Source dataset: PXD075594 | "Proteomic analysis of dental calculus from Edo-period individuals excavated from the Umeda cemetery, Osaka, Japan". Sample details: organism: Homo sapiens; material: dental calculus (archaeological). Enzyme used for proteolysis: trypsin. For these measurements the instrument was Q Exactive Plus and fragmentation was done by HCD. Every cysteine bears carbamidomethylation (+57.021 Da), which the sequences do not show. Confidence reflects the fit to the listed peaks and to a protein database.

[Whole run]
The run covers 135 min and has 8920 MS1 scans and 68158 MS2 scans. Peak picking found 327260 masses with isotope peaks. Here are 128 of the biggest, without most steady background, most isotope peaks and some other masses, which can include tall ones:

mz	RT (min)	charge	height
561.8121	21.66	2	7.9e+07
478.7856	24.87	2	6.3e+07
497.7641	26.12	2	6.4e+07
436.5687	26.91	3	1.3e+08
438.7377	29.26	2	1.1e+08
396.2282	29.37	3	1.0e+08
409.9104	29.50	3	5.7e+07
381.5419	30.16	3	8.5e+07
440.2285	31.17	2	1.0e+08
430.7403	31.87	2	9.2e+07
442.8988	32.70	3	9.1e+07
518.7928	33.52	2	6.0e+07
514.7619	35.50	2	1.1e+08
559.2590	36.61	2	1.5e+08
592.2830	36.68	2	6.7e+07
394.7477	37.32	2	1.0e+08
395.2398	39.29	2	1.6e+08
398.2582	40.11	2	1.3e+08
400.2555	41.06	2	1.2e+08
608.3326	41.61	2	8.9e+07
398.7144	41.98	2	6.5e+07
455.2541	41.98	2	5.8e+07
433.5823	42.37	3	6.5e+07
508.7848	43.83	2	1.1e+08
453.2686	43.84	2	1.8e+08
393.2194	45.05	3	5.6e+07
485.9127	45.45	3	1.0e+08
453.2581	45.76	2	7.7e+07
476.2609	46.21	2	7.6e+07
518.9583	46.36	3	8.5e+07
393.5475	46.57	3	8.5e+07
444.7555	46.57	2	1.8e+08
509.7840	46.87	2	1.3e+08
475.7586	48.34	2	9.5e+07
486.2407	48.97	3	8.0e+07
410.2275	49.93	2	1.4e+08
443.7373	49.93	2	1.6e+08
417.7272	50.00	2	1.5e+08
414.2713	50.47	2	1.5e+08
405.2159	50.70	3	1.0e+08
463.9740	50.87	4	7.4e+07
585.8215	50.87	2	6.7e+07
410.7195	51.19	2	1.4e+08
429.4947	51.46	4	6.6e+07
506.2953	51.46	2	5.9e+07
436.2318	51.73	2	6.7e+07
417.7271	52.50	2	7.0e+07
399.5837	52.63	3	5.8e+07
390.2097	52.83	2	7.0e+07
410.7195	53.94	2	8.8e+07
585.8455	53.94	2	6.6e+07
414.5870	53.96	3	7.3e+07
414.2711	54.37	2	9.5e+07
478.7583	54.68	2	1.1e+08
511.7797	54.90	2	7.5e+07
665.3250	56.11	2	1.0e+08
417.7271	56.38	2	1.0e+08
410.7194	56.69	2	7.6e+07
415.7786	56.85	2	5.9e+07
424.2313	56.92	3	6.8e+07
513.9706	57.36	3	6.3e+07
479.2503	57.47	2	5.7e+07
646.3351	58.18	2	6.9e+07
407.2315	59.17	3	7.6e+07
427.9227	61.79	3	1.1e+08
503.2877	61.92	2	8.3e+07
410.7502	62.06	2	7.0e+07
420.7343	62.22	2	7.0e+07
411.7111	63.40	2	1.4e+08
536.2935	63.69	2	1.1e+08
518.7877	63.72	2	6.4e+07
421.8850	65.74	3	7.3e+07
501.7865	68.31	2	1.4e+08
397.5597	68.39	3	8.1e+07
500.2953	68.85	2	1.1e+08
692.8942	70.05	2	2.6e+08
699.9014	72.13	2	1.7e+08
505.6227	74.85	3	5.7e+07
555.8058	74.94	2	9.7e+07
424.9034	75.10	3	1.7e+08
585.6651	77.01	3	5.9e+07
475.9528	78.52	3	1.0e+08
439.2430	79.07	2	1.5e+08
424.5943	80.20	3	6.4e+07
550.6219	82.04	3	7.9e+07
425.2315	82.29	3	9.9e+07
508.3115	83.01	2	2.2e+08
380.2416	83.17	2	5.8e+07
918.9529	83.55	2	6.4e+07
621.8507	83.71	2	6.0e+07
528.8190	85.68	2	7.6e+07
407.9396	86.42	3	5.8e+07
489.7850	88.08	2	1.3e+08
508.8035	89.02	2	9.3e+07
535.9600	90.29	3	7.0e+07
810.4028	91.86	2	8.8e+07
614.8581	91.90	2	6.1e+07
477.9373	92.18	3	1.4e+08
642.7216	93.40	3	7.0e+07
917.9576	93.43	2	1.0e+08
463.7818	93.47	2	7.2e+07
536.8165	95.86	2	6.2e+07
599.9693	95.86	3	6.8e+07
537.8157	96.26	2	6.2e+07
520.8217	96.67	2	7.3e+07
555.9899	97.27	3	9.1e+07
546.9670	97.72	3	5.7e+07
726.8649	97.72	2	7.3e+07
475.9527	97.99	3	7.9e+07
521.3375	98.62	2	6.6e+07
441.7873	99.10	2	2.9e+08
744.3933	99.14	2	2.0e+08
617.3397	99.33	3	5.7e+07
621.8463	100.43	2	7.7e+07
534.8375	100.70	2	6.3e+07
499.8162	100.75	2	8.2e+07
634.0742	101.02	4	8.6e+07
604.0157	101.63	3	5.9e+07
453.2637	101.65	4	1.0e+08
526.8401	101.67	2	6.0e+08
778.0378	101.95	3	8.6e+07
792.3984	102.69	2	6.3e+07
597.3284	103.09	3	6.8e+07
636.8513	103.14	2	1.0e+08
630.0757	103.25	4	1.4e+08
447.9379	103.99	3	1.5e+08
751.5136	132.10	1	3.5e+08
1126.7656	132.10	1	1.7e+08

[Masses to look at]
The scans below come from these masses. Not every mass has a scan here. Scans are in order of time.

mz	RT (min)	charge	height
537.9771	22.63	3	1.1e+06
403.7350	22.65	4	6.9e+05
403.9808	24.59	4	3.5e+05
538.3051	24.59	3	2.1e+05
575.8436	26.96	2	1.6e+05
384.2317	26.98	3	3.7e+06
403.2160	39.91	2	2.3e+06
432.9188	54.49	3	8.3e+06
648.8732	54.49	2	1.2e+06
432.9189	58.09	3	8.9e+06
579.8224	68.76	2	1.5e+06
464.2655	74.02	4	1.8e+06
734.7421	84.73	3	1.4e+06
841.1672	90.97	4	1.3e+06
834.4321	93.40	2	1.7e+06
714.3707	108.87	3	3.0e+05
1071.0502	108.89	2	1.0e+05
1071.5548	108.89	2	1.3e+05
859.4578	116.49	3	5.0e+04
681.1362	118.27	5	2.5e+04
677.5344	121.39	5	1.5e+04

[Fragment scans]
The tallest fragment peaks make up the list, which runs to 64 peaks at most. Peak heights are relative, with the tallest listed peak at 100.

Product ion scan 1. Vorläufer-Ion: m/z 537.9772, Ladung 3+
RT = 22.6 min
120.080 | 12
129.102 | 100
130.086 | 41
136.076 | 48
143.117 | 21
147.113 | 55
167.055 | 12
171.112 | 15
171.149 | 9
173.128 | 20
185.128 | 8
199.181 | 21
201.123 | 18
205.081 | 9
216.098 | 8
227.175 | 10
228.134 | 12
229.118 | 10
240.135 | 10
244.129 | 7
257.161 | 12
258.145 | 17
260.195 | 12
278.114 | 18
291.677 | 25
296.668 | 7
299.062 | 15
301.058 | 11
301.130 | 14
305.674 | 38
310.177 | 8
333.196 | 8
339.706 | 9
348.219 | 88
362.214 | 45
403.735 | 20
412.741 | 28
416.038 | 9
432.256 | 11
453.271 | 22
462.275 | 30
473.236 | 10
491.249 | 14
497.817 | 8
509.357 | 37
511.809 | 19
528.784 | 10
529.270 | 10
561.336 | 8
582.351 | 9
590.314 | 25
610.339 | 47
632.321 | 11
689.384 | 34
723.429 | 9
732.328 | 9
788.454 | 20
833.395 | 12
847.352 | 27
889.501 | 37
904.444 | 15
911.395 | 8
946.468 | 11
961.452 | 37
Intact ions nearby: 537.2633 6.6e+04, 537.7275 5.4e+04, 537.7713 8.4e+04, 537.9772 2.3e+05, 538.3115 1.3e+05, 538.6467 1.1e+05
Peptide call: KRTSHITVVVESQK
ID confidence: 99%
Interpreted peaks: y1 147.11, y4 491.25, y5 590.31, y6 689.38, y7 788.45, y8 889.50, b5 610.34, b5²⁺ 305.67, b6 723.43, b6²⁺ 362.21, b7²⁺ 412.74, b8²⁺ 462.28, b9²⁺ 511.81, b10²⁺ 561.34, y1-H2O 129.10, y1-NH3 130.09, y2-H2O 257.16, y2-NH3 258.15, y4-H2O 473.24, b5-H2O²⁺ 296.67, b7-H2O²⁺ 403.74, b8-H2O²⁺ 453.27, a5 582.35

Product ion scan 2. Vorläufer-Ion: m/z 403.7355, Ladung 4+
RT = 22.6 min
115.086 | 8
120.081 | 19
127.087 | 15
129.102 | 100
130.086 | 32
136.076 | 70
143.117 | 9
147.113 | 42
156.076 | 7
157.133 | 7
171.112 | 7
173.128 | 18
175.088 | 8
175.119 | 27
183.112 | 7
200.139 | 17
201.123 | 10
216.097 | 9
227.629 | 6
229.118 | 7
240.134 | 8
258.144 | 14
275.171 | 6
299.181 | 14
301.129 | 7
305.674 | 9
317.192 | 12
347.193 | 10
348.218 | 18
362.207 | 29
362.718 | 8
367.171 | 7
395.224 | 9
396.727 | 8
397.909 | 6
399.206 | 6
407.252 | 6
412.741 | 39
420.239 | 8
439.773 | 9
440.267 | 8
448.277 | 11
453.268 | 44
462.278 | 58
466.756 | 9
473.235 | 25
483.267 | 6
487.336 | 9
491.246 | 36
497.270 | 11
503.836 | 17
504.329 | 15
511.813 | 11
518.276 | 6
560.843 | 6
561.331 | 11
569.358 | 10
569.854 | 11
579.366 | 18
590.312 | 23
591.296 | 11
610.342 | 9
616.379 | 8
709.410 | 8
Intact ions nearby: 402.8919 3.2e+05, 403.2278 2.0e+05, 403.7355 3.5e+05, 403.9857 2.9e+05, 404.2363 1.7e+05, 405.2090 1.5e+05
The same neutral mass as scan 1, in a different charge state and at about the same time. Shared peaks include scan 1's b5, b5²⁺, b7²⁺, b8²⁺, b9²⁺, y1, y4 and y5.
Peptide call: KRTSHITVVVESQK
ID confidence: 99%
Interpreted peaks: y1 147.11, y2 275.17, y3 362.21, y4 491.25, y5 590.31, b5 610.34, b5²⁺ 305.67, b7²⁺ 412.74, b8²⁺ 462.28, b9²⁺ 511.81, y1-H2O 129.10, y1-NH3 130.09, y2-NH3 258.14, y4-H2O 473.24, b8-H2O²⁺ 453.27

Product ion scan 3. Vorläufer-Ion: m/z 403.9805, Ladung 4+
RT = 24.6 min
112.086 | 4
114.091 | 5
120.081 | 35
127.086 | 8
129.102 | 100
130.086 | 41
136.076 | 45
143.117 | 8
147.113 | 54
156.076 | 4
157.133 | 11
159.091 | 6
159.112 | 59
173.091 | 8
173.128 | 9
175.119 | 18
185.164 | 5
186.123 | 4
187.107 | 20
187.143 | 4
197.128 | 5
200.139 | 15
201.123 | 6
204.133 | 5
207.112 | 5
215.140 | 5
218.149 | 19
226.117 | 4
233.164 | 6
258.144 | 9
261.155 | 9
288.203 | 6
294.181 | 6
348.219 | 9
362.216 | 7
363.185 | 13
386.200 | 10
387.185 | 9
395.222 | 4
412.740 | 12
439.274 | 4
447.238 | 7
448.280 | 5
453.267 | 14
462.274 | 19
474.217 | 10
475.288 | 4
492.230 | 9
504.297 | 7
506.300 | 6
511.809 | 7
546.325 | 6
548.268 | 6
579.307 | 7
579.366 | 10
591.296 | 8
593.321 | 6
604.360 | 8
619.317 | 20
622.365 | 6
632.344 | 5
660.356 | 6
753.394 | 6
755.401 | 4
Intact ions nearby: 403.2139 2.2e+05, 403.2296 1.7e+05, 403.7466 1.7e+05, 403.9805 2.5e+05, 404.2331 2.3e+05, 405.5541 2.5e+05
Relative to scan 2, this peptide measures about 0.98 Da heavier. Recurring here: that scan's b7²⁺, b8²⁺, b9²⁺ and y1. Shifted by that mass: that scan's y3 to 363.19, y4 to 492.23, y5 to 591.30.
Peptide call: KRTSHITVVVESQ(+0.98)K
ID confidence: 98%
Interpreted peaks: y1 147.11, y3 363.19, y4 492.23, y5 591.30, y7²⁺ 395.22, b6²⁺ 362.22, b7²⁺ 412.74, b8²⁺ 462.27, b9²⁺ 511.81, y1-H2O 129.10, y1-NH3 130.09, y2-H2O 258.14, y3-H2O²⁺ 173.09, y4-H2O 474.22, b8-H2O²⁺ 453.27, imm R-NH3 112.09

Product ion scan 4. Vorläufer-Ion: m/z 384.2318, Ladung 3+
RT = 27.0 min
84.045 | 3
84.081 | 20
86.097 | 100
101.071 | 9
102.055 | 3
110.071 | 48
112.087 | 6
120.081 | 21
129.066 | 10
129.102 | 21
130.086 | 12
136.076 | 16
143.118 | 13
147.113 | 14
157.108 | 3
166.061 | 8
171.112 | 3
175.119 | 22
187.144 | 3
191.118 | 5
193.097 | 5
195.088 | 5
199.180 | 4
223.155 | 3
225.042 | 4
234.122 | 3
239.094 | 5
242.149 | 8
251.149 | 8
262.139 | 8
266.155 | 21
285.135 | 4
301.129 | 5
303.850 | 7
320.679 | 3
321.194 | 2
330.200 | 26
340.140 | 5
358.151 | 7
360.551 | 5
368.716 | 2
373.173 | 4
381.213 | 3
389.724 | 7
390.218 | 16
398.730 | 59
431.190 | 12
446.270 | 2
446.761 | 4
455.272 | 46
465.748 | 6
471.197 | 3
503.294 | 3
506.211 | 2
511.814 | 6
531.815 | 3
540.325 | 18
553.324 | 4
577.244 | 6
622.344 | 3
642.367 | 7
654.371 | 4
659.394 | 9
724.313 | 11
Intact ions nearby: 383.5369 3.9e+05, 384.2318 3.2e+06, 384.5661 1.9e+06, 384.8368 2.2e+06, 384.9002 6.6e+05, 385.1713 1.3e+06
Peptide call: AGIIHGTIGRR
ID confidence: 99%
Interpreted peaks: y1 175.12, y6 659.39, y6²⁺ 330.20, y7²⁺ 398.73, y8²⁺ 455.27, y8³⁺ 303.85, y9²⁺ 511.81, y10²⁺ 540.33, y10³⁺ 360.55, b2 129.07, b3 242.15, y1-H2O 157.11, y6-NH3 642.37, y6-H2O²⁺ 321.19, y7-H2O²⁺ 389.72, y7-NH3²⁺ 390.22, y8-H2O²⁺ 446.27, y8-NH3²⁺ 446.76, y10-NH3²⁺ 531.82, b6-H2O²⁺ 266.16, a2 101.07, internal-GI-CO 143.12, internal-GI 171.11, internal-HG 195.09, internal-IH-CO 223.16, internal-IH 251.15, imm L/I 86.10, imm H 110.07, imm R-NH3 112.09

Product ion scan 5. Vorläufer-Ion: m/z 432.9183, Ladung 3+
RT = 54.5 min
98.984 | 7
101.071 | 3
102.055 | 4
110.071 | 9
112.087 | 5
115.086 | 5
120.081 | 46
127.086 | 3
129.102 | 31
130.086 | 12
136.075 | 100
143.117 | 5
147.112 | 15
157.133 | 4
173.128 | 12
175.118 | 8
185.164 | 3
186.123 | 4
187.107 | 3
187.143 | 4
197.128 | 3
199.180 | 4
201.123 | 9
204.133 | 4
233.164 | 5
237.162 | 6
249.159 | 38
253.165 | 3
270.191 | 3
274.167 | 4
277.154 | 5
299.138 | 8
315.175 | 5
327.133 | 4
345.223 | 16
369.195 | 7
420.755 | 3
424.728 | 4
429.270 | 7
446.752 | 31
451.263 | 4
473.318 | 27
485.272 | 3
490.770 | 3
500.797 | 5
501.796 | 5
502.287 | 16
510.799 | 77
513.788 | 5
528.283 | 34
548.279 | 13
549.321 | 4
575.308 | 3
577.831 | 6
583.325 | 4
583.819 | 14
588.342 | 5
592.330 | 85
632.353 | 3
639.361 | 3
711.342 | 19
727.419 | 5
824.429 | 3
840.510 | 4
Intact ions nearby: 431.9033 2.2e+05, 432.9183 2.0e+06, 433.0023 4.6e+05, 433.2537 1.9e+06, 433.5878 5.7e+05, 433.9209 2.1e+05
Peptide call: LYYLRDLRGK
ID confidence: 99%
Interpreted peaks: y1 147.11, y2 204.13, y4 473.32, y4²⁺ 237.16, y5 588.34, y7²⁺ 429.27, y8²⁺ 510.80, y9²⁺ 592.33, b2 277.15, b6 824.43, y1-H2O 129.10, y1-NH3 130.09, y2-H2O 186.12, y2-NH3 187.11, y6-NH3 727.42, y7-NH3 840.51, y7-NH3²⁺ 420.76, y8-H2O²⁺ 501.80, y8-NH3²⁺ 502.29, y9-H2O²⁺ 583.33, y9-NH3²⁺ 583.82, a2 249.16, internal-LR 270.19, internal-YY-CO 299.14, internal-YY 327.13, internal-YLRD 548.28, imm R-NH3 112.09, imm Y 136.08

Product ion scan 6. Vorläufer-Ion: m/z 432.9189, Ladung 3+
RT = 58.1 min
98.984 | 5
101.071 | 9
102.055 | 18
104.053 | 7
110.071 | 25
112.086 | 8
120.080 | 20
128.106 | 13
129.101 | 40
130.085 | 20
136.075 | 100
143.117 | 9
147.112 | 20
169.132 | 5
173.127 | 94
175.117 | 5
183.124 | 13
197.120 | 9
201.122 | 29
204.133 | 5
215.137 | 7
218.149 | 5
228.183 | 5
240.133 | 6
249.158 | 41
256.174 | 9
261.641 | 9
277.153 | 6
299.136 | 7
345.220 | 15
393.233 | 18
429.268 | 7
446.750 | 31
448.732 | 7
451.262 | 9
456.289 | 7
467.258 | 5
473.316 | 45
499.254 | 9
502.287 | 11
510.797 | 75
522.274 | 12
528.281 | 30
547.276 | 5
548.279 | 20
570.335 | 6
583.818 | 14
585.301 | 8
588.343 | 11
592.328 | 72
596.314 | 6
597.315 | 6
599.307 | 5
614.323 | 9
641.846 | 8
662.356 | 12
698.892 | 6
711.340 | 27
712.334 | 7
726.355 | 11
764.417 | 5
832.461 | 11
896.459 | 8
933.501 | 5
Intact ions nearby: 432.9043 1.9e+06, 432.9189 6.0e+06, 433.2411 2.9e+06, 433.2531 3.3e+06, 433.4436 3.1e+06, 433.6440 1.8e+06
The same precursor as scan 5, but 4 min later. Shared peaks include that scan's b2, y1, y2, y4, y5, y7²⁺, y8²⁺ and y9²⁺.
Peptide call: LYYLRDLRGK
ID confidence: 99%
Interpreted peaks: y1 147.11, y2 204.13, y4 473.32, y5 588.34, y7²⁺ 429.27, y8²⁺ 510.80, y9²⁺ 592.33, b2 277.15, y1-H2O 129.10, y1-NH3 130.09, y4-NH3 456.29, y5-H2O 570.34, y8-NH3²⁺ 502.29, y9-NH3²⁺ 583.82, a2 249.16, internal-YLRD 548.28, internal-YYLR 596.31, imm R-NH3 112.09, imm Y 136.08

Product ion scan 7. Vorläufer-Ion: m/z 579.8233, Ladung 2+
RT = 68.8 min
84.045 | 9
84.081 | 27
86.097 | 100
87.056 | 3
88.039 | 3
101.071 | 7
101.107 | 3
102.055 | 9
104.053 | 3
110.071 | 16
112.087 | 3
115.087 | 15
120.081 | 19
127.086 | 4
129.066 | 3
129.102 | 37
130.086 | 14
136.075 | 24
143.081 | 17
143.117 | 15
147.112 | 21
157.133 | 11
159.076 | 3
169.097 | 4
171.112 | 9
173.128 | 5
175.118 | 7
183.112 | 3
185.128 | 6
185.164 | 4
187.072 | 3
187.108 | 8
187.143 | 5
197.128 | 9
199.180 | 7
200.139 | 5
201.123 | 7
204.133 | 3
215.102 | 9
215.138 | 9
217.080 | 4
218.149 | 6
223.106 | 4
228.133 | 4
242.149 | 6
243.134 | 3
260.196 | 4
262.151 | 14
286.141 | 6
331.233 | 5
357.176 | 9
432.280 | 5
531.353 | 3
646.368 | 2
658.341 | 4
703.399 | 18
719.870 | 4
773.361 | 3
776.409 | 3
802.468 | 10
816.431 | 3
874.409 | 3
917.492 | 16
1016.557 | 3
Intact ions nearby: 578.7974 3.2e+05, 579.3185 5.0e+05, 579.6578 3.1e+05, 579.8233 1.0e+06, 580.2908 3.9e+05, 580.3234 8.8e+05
Peptide call: AAVDVGDVTLAK
ID confidence: 99%
Interpreted peaks: y1 147.11, y2 218.15, y3 331.23, y4 432.28, y5 531.35, y7 703.40, y8 802.47, y9 917.49, y10 1016.56, b2 143.08, b3 242.15, b4 357.18, y1-H2O 129.10, y1-NH3 130.09, y2-H2O 200.14, y2-NH3 201.12, a2 115.09, internal-AV-CO 143.12, internal-LA-CO 157.13, internal-AV 171.11, internal-LA 185.13, internal-VD-CO 187.11, internal-TL-CO 187.14, internal-TL-H2O 197.13, internal-VD 215.10, internal-TL 215.14, internal-AVD 286.14, imm K-NH3 84.08, imm L/I 86.10, imm D 88.04, imm K 101.11

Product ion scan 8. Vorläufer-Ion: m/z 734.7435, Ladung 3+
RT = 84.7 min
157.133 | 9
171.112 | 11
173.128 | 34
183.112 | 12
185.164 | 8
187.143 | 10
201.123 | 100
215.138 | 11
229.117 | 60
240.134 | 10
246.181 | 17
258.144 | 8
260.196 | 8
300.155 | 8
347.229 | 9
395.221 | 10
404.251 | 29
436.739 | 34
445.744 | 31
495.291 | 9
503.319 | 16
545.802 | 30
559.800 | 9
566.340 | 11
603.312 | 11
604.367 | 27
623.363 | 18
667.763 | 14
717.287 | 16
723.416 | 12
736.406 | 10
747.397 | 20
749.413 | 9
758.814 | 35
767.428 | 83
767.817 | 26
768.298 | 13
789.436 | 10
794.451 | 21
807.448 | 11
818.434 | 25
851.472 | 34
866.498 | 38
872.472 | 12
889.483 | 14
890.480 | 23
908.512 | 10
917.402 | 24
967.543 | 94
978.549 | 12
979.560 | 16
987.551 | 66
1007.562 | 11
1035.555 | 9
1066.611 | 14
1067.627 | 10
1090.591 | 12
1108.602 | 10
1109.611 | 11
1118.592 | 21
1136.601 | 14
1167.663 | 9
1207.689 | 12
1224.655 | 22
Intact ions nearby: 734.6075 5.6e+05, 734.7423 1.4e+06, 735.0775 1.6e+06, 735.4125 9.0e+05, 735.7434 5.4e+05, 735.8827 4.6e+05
Peptide call: VEPGRAIAGPSTVTVYTVGTVK
ID confidence: 99%
Interpreted peaks: y2 246.18, y3 347.23, y4 404.25, y5 503.32, y6 604.37, y7 767.43, y8 866.50, y9 967.54, y10 1066.61, y11 1167.66, y20²⁺ 987.55, b2 229.12, b7 723.42, b8 794.45, b9 851.47, b11 1035.56, b12 1136.60, y7-H2O 749.41, y20-H2O²⁺ 978.55, b12-H2O 1118.59, b12-H2O²⁺ 559.80, a2 201.12, a11 1007.56, a12 1108.60, internal-TVG-H2O 240.13, internal-TVG 258.14, internal-PGRAIA 566.34, a12+i 1109.61

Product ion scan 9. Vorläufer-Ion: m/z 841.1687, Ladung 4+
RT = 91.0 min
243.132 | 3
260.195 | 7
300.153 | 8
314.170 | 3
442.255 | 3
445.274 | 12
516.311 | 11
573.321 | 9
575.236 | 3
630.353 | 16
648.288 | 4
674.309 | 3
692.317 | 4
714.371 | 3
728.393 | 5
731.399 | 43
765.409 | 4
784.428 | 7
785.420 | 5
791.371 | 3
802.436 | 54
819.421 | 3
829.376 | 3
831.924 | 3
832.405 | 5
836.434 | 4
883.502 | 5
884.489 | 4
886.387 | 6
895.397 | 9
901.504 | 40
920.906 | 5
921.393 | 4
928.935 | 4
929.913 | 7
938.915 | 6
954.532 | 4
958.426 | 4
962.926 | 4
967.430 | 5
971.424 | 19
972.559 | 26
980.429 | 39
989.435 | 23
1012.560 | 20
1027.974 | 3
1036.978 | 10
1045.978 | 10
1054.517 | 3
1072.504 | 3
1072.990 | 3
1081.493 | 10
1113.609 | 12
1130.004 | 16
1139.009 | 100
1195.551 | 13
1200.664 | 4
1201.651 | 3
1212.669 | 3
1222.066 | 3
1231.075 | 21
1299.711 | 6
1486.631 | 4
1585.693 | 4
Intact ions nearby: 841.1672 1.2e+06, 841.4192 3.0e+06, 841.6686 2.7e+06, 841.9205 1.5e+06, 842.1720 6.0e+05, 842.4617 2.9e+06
Peptide call: EAGYTAVVSHRSGETEDSTIADIAVATNAGQIK
ID confidence: 99%
Interpreted peaks: y2 260.20, y4 445.27, y5 516.31, y6 630.35, y7 731.40, y8 802.44, y9 901.50, y31³⁺ 1054.52, b7 692.32, b17²⁺ 895.40, b18²⁺ 938.92, b19²⁺ 989.44, b20²⁺ 1045.98, b21²⁺ 1081.49, b22²⁺ 1139.01, b23²⁺ 1195.55, b24²⁺ 1231.08, b32³⁺ 1072.50, y7-NH3 714.37, y8-H2O 784.43, y9-H2O 883.50, y9-H2O²⁺ 442.26, y10-H2O 954.53, b6-H2O 575.24, b7-H2O 674.31, b16-NH3²⁺ 829.38, b17-H2O²⁺ 886.39, b18-H2O²⁺ 929.91, b19-H2O²⁺ 980.43, b20-H2O²⁺ 1036.98, b21-NH3²⁺ 1072.99, b22-H2O²⁺ 1130.00, b24-H2O²⁺ 1222.07, internal-IAD 300.15

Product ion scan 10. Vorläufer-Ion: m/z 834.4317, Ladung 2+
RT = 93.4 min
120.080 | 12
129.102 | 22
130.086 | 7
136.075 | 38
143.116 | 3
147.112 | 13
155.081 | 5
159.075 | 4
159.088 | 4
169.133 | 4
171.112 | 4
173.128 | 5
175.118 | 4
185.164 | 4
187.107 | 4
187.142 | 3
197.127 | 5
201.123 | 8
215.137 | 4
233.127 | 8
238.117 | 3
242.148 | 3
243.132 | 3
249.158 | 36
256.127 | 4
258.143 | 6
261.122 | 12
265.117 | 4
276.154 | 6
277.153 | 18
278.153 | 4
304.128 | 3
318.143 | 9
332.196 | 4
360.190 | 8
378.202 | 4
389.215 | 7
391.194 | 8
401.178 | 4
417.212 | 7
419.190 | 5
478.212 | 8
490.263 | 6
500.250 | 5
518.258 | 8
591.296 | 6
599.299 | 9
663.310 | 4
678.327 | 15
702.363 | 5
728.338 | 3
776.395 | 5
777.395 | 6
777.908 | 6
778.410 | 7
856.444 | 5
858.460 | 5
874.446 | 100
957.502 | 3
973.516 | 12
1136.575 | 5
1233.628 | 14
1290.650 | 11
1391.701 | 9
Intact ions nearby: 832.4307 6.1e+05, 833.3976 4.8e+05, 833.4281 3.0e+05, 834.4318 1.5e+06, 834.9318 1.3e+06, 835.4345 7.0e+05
Peptide call: IYTGPYVPVSLSDEK
ID confidence: 99%
Interpreted peaks: y1 147.11, y2 276.15, y4 478.21, y5 591.30, y6 678.33, y7 777.40, y8 874.45, y9 973.52, y10 1136.58, y11 1233.63, y12 1290.65, y13 1391.70, b2 277.15, b3 378.20, y1-H2O 129.10, y1-NH3 130.09, y2-H2O 258.14, y8-H2O 856.44, b3-H2O 360.19, b4-H2O 417.21, b7-H2O 776.40, a2 249.16, internal-GP 155.08, internal-TG 159.08, internal-VP-CO 169.13, internal-SL-CO 173.13, internal-VS 187.11, internal-VP 197.13, internal-SL 201.12, internal-PY-CO 233.13, internal-TGP-H2O 238.12, internal-TGP 256.13, internal-PY 261.12, internal-YT 265.12, internal-GPY 318.14, internal-YTGP 419.19, internal-PVSLSD 599.30, imm Y 136.08

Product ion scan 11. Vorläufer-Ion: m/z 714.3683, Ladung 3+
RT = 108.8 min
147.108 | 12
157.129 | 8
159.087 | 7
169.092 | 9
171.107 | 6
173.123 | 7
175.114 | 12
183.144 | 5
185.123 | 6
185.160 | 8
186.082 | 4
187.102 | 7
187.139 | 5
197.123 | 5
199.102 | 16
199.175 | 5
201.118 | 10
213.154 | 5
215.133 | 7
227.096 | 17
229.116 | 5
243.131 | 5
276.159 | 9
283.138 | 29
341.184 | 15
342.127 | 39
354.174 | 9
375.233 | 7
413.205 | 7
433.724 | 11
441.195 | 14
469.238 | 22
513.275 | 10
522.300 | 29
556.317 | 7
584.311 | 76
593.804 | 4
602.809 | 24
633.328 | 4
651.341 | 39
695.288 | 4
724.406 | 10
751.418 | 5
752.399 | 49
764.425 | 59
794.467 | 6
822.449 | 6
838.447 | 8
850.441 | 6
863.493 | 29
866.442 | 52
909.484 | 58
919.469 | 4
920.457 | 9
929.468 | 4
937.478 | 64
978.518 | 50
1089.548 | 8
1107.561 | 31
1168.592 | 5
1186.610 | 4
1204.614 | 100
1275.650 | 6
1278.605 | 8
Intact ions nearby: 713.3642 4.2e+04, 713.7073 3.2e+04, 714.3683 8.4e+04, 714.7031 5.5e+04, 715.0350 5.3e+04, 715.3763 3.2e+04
Peptide call: DVRAAAPANAPEDVIEFVTR
ID confidence: 99%
Interpreted peaks: y3 375.23, y4 522.30, y5 651.34, y6 764.43, y7 863.49, y8 978.52, y9 1107.56, y10 1204.61, y10²⁺ 602.81, y11 1275.65, b5 513.28, b6 584.31, b7²⁺ 341.18, b8 752.40, b9 866.44, b9²⁺ 433.72, b10 937.48, b10²⁺ 469.24, b13 1278.61, y5-H2O 633.33, y9-H2O 1089.55, y10-H2O 1186.61, y10-H2O²⁺ 593.80, b3-NH3 354.17, b10-H2O 919.47, b10-NH3 920.46, a6 556.32, a8 724.41, a9 838.45, a10 909.48, internal-IE 243.13, internal-PAN 283.14, internal-PED 342.13, internal-PEDV 441.20

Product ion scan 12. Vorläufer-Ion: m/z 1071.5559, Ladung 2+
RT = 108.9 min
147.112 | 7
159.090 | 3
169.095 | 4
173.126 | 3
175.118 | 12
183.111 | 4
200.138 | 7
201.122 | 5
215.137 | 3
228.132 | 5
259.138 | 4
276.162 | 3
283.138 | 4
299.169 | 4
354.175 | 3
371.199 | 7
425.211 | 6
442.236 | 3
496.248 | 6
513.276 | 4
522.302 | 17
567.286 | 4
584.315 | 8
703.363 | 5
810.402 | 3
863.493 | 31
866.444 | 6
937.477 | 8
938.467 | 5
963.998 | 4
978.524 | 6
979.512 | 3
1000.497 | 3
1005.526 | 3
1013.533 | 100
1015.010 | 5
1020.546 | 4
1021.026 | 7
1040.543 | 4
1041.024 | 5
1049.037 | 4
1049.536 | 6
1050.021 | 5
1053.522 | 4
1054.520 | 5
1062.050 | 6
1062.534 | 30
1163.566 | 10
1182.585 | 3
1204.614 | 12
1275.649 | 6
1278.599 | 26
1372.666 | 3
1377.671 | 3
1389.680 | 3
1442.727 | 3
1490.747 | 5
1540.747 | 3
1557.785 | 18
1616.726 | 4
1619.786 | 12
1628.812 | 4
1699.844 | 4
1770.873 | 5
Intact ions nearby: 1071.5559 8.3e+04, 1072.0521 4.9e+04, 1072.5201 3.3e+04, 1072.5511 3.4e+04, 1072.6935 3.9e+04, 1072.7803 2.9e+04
Peptide call: DVRAAAPANAPEDVIEFVTR at M+1
ID confidence: 99%
Interpreted peaks: y1 175.12, y2 276.16, y4 522.30, y7 863.49, y8 978.52, y10 1204.61, y11 1275.65, y12 1389.68, y14 1557.79, y15 1628.81, y16 1699.84, y17 1770.87, y18²⁺ 964.00, y19²⁺ 1013.53, b3 371.20, b4 442.24, b5 513.28, b6 584.32, b9 866.44, b10 937.48, b12 1163.57, b13 1278.60, b14 1377.67, b15 1490.75, b16 1619.79, b16²⁺ 810.40, y2-NH3 259.14, y12-NH3 1372.67, y13-H2O 1442.73, y14-NH3 1540.75, b3-NH3 354.18, b4-NH3 425.21, b5-NH3 496.25, b6-NH3 567.29, precursor-H2O²⁺ 1062.05, precursor-NH3²⁺ 1062.53, internal-AP 169.10, internal-VT-CO 173.13, internal-VT-H2O 183.11, internal-VT 201.12, internal-PAN 283.14

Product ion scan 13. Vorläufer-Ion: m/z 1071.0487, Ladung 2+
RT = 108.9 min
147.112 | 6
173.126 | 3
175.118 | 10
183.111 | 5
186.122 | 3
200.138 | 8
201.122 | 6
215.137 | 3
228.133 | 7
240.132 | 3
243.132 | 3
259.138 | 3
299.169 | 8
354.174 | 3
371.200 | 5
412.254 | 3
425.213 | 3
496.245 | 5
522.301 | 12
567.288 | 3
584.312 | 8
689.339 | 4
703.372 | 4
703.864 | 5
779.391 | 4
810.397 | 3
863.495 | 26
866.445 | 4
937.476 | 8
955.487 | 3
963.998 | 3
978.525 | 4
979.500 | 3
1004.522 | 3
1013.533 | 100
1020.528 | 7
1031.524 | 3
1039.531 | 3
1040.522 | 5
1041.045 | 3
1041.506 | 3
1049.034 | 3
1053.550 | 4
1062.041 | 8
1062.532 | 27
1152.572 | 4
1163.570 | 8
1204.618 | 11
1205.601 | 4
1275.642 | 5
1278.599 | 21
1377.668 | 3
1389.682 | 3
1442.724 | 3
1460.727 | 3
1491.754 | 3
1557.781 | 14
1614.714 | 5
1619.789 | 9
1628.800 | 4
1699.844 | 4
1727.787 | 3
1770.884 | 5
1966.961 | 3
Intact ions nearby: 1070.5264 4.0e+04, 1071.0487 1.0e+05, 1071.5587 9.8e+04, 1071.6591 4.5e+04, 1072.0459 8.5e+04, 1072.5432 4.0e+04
Same neutral mass as scan 11, in a different charge state and at about the same time. The peaks in common include that scan's b9, b10, b13, y4, y7, y8, y10 and y11.
Peptide call: DVRAAAPANAPEDVIEFVTR
ID confidence: 99%
Interpreted peaks: y1 175.12, y4 522.30, y7 863.50, y8 978.53, y10 1204.62, y11 1275.64, y12 1389.68, y13 1460.73, y14 1557.78, y14²⁺ 779.39, y15 1628.80, y16 1699.84, y17 1770.88, y18²⁺ 964.00, y19²⁺ 1013.53, b3 371.20, b6 584.31, b9 866.45, b10 937.48, b12 1163.57, b13 1278.60, b14 1377.67, b14²⁺ 689.34, b16 1619.79, b16²⁺ 810.40, b19 1966.96, y2-NH3 259.14, y13-H2O 1442.72, y18-NH3²⁺ 955.49, y19-H2O²⁺ 1004.52, b3-NH3 354.17, b4-NH3 425.21, b5-NH3 496.25, b6-NH3 567.29, precursor-H2O²⁺ 1062.04, precursor-NH3²⁺ 1062.53, internal-VT-CO 173.13, internal-VT-H2O 183.11, internal-VT 201.12, internal-IE-CO 215.14, internal-AAP 240.13, internal-IE 243.13

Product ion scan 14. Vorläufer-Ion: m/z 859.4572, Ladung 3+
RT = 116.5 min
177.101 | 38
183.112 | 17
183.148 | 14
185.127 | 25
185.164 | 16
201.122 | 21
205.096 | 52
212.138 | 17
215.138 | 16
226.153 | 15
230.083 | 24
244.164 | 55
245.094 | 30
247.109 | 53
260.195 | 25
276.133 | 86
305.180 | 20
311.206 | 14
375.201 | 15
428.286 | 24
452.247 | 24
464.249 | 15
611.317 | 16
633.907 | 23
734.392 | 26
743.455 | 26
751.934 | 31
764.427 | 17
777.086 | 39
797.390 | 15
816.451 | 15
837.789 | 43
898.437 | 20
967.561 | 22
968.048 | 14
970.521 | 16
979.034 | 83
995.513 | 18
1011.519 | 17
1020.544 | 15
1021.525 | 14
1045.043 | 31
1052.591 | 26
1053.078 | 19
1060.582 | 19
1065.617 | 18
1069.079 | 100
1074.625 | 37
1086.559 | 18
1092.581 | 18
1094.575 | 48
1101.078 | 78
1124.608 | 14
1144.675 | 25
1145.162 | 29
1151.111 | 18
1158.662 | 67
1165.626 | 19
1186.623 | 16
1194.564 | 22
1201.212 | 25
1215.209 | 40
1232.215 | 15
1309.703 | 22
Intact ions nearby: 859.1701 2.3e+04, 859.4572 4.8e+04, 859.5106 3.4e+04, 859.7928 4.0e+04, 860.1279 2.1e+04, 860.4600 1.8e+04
Peptide call: GFAIVVRPGPQINSELTWFGYPK
ID confidence: 99%
Interpreted peaks: y2 244.16, y4 464.25, y5 611.32, y6 797.39, y7 898.44, y8 1011.52, y17²⁺ 995.51, y18²⁺ 1045.04, y19²⁺ 1094.58, y20²⁺ 1151.11, y21²⁺ 1186.62, b2 205.10, b3 276.13, b7 743.46, y2-H2O 226.15, a2 177.10

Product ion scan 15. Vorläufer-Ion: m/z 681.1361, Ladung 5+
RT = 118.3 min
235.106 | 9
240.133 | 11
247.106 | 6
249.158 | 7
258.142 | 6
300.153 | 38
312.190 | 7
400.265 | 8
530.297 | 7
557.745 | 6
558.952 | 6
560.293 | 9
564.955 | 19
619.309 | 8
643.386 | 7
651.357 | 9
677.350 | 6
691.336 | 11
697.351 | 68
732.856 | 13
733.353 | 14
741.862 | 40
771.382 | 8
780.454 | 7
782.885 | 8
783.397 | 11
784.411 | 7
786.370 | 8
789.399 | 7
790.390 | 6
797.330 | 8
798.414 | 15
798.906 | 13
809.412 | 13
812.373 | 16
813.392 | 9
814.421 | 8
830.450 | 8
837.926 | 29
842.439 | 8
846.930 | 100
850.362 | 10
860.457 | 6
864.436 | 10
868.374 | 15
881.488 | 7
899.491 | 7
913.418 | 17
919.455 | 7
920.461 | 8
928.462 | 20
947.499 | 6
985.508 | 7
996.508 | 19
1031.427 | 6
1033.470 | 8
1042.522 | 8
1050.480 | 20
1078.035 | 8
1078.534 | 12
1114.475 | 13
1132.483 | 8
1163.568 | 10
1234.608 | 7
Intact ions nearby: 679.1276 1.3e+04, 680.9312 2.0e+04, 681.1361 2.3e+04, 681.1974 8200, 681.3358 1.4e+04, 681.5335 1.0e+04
Peptide call: GSLAM(+15.99)SAYAYTIADLYPITFALHTDHCPRK at M+2
ID confidence: 99%
Interpreted peaks: y3 400.27, y4 560.29, y5 697.35, y6 812.37, y7 913.42, y8 1050.48, y9 1163.57, y10 1234.61, y11²⁺ 691.34, y12²⁺ 741.86, y13²⁺ 798.41, y14²⁺ 846.93, y14³⁺ 564.96, y15²⁺ 928.46, y15³⁺ 619.31, y17²⁺ 1042.52, y18²⁺ 1078.04, y20³⁺ 790.39, b3 258.14, b9 868.37, b11 1132.48, y8-NH3 1033.47, y12-H2O²⁺ 732.86, y12-NH3²⁺ 733.35, y13-H2O²⁺ 789.40, y14-H2O²⁺ 837.93, y15-H2O²⁺ 919.46, b3-H2O 240.13, b9-H2O 850.36, b11-H2O 1114.48, internal-AY 235.11, internal-IAD 300.15, internal-PIT 312.19, internal-PITFA 530.30, y18²⁺+i 1078.53

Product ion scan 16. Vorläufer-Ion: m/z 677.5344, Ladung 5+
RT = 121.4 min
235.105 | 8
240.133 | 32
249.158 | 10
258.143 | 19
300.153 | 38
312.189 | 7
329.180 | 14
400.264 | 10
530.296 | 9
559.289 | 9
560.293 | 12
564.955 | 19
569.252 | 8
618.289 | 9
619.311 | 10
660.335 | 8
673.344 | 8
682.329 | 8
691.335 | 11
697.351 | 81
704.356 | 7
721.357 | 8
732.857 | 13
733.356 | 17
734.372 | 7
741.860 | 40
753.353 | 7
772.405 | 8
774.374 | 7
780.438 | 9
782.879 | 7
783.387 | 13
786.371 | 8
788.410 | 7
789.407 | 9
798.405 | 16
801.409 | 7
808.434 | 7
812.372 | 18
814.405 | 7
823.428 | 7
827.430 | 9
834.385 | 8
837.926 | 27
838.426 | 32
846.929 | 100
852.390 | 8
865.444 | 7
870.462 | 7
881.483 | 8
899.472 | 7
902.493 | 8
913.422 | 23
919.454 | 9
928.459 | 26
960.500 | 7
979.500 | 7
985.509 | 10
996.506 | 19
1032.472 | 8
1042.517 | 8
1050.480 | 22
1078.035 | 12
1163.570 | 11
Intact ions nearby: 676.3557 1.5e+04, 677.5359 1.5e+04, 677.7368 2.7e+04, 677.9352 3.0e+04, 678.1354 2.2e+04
Peptide call: GSLAMSAYAYTIADLYPITFALHTDHCPRK
ID confidence: 99%
Interpreted peaks: y3 400.26, y4 560.29, y5 697.35, y6 812.37, y7 913.42, y8 1050.48, y9 1163.57, y11²⁺ 691.34, y12²⁺ 741.86, y13²⁺ 798.41, y14²⁺ 846.93, y14³⁺ 564.96, y15²⁺ 928.46, y15³⁺ 619.31, y17²⁺ 1042.52, y18²⁺ 1078.04, b3 258.14, b4 329.18, b7 618.29, b9 852.39, y8-H2O 1032.47, y11-H2O²⁺ 682.33, y12-H2O²⁺ 732.86, y12-NH3²⁺ 733.36, y13-H2O²⁺ 789.41, y14-H2O²⁺ 837.93, y14-NH3²⁺ 838.43, y15-H2O²⁺ 919.45, b3-H2O 240.13, b9-H2O 834.39, internal-AY 235.11, internal-IAD 300.15, internal-PIT 312.19, internal-PITFA 530.30

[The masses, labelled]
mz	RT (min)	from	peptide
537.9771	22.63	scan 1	KRTSHITVVVESQK
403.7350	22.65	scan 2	KRTSHITVVVESQK
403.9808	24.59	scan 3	KRTSHITVVVESQ(+0.98)K
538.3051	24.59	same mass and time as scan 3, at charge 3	KRTSHITVVVESQ(+0.98)K
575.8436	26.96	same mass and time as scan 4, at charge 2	AGIIHGTIGRR
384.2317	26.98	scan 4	AGIIHGTIGRR
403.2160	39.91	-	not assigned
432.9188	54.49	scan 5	LYYLRDLRGK
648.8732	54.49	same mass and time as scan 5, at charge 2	LYYLRDLRGK
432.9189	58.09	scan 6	LYYLRDLRGK
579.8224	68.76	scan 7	AAVDVGDVTLAK
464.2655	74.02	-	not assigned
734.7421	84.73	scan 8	VEPGRAIAGPSTVTVYTVGTVK
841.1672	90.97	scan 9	EAGYTAVVSHRSGETEDSTIADIAVATNAGQIK
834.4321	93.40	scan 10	IYTGPYVPVSLSDEK
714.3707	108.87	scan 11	DVRAAAPANAPEDVIEFVTR
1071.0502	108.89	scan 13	DVRAAAPANAPEDVIEFVTR
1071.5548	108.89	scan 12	DVRAAAPANAPEDVIEFVTR at M+1
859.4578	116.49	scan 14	GFAIVVRPGPQINSELTWFGYPK
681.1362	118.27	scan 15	GSLAM(+15.99)SAYAYTIADLYPITFALHTDHCPRK at M+2
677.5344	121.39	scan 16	GSLAMSAYAYTIADLYPITFALHTDHCPRK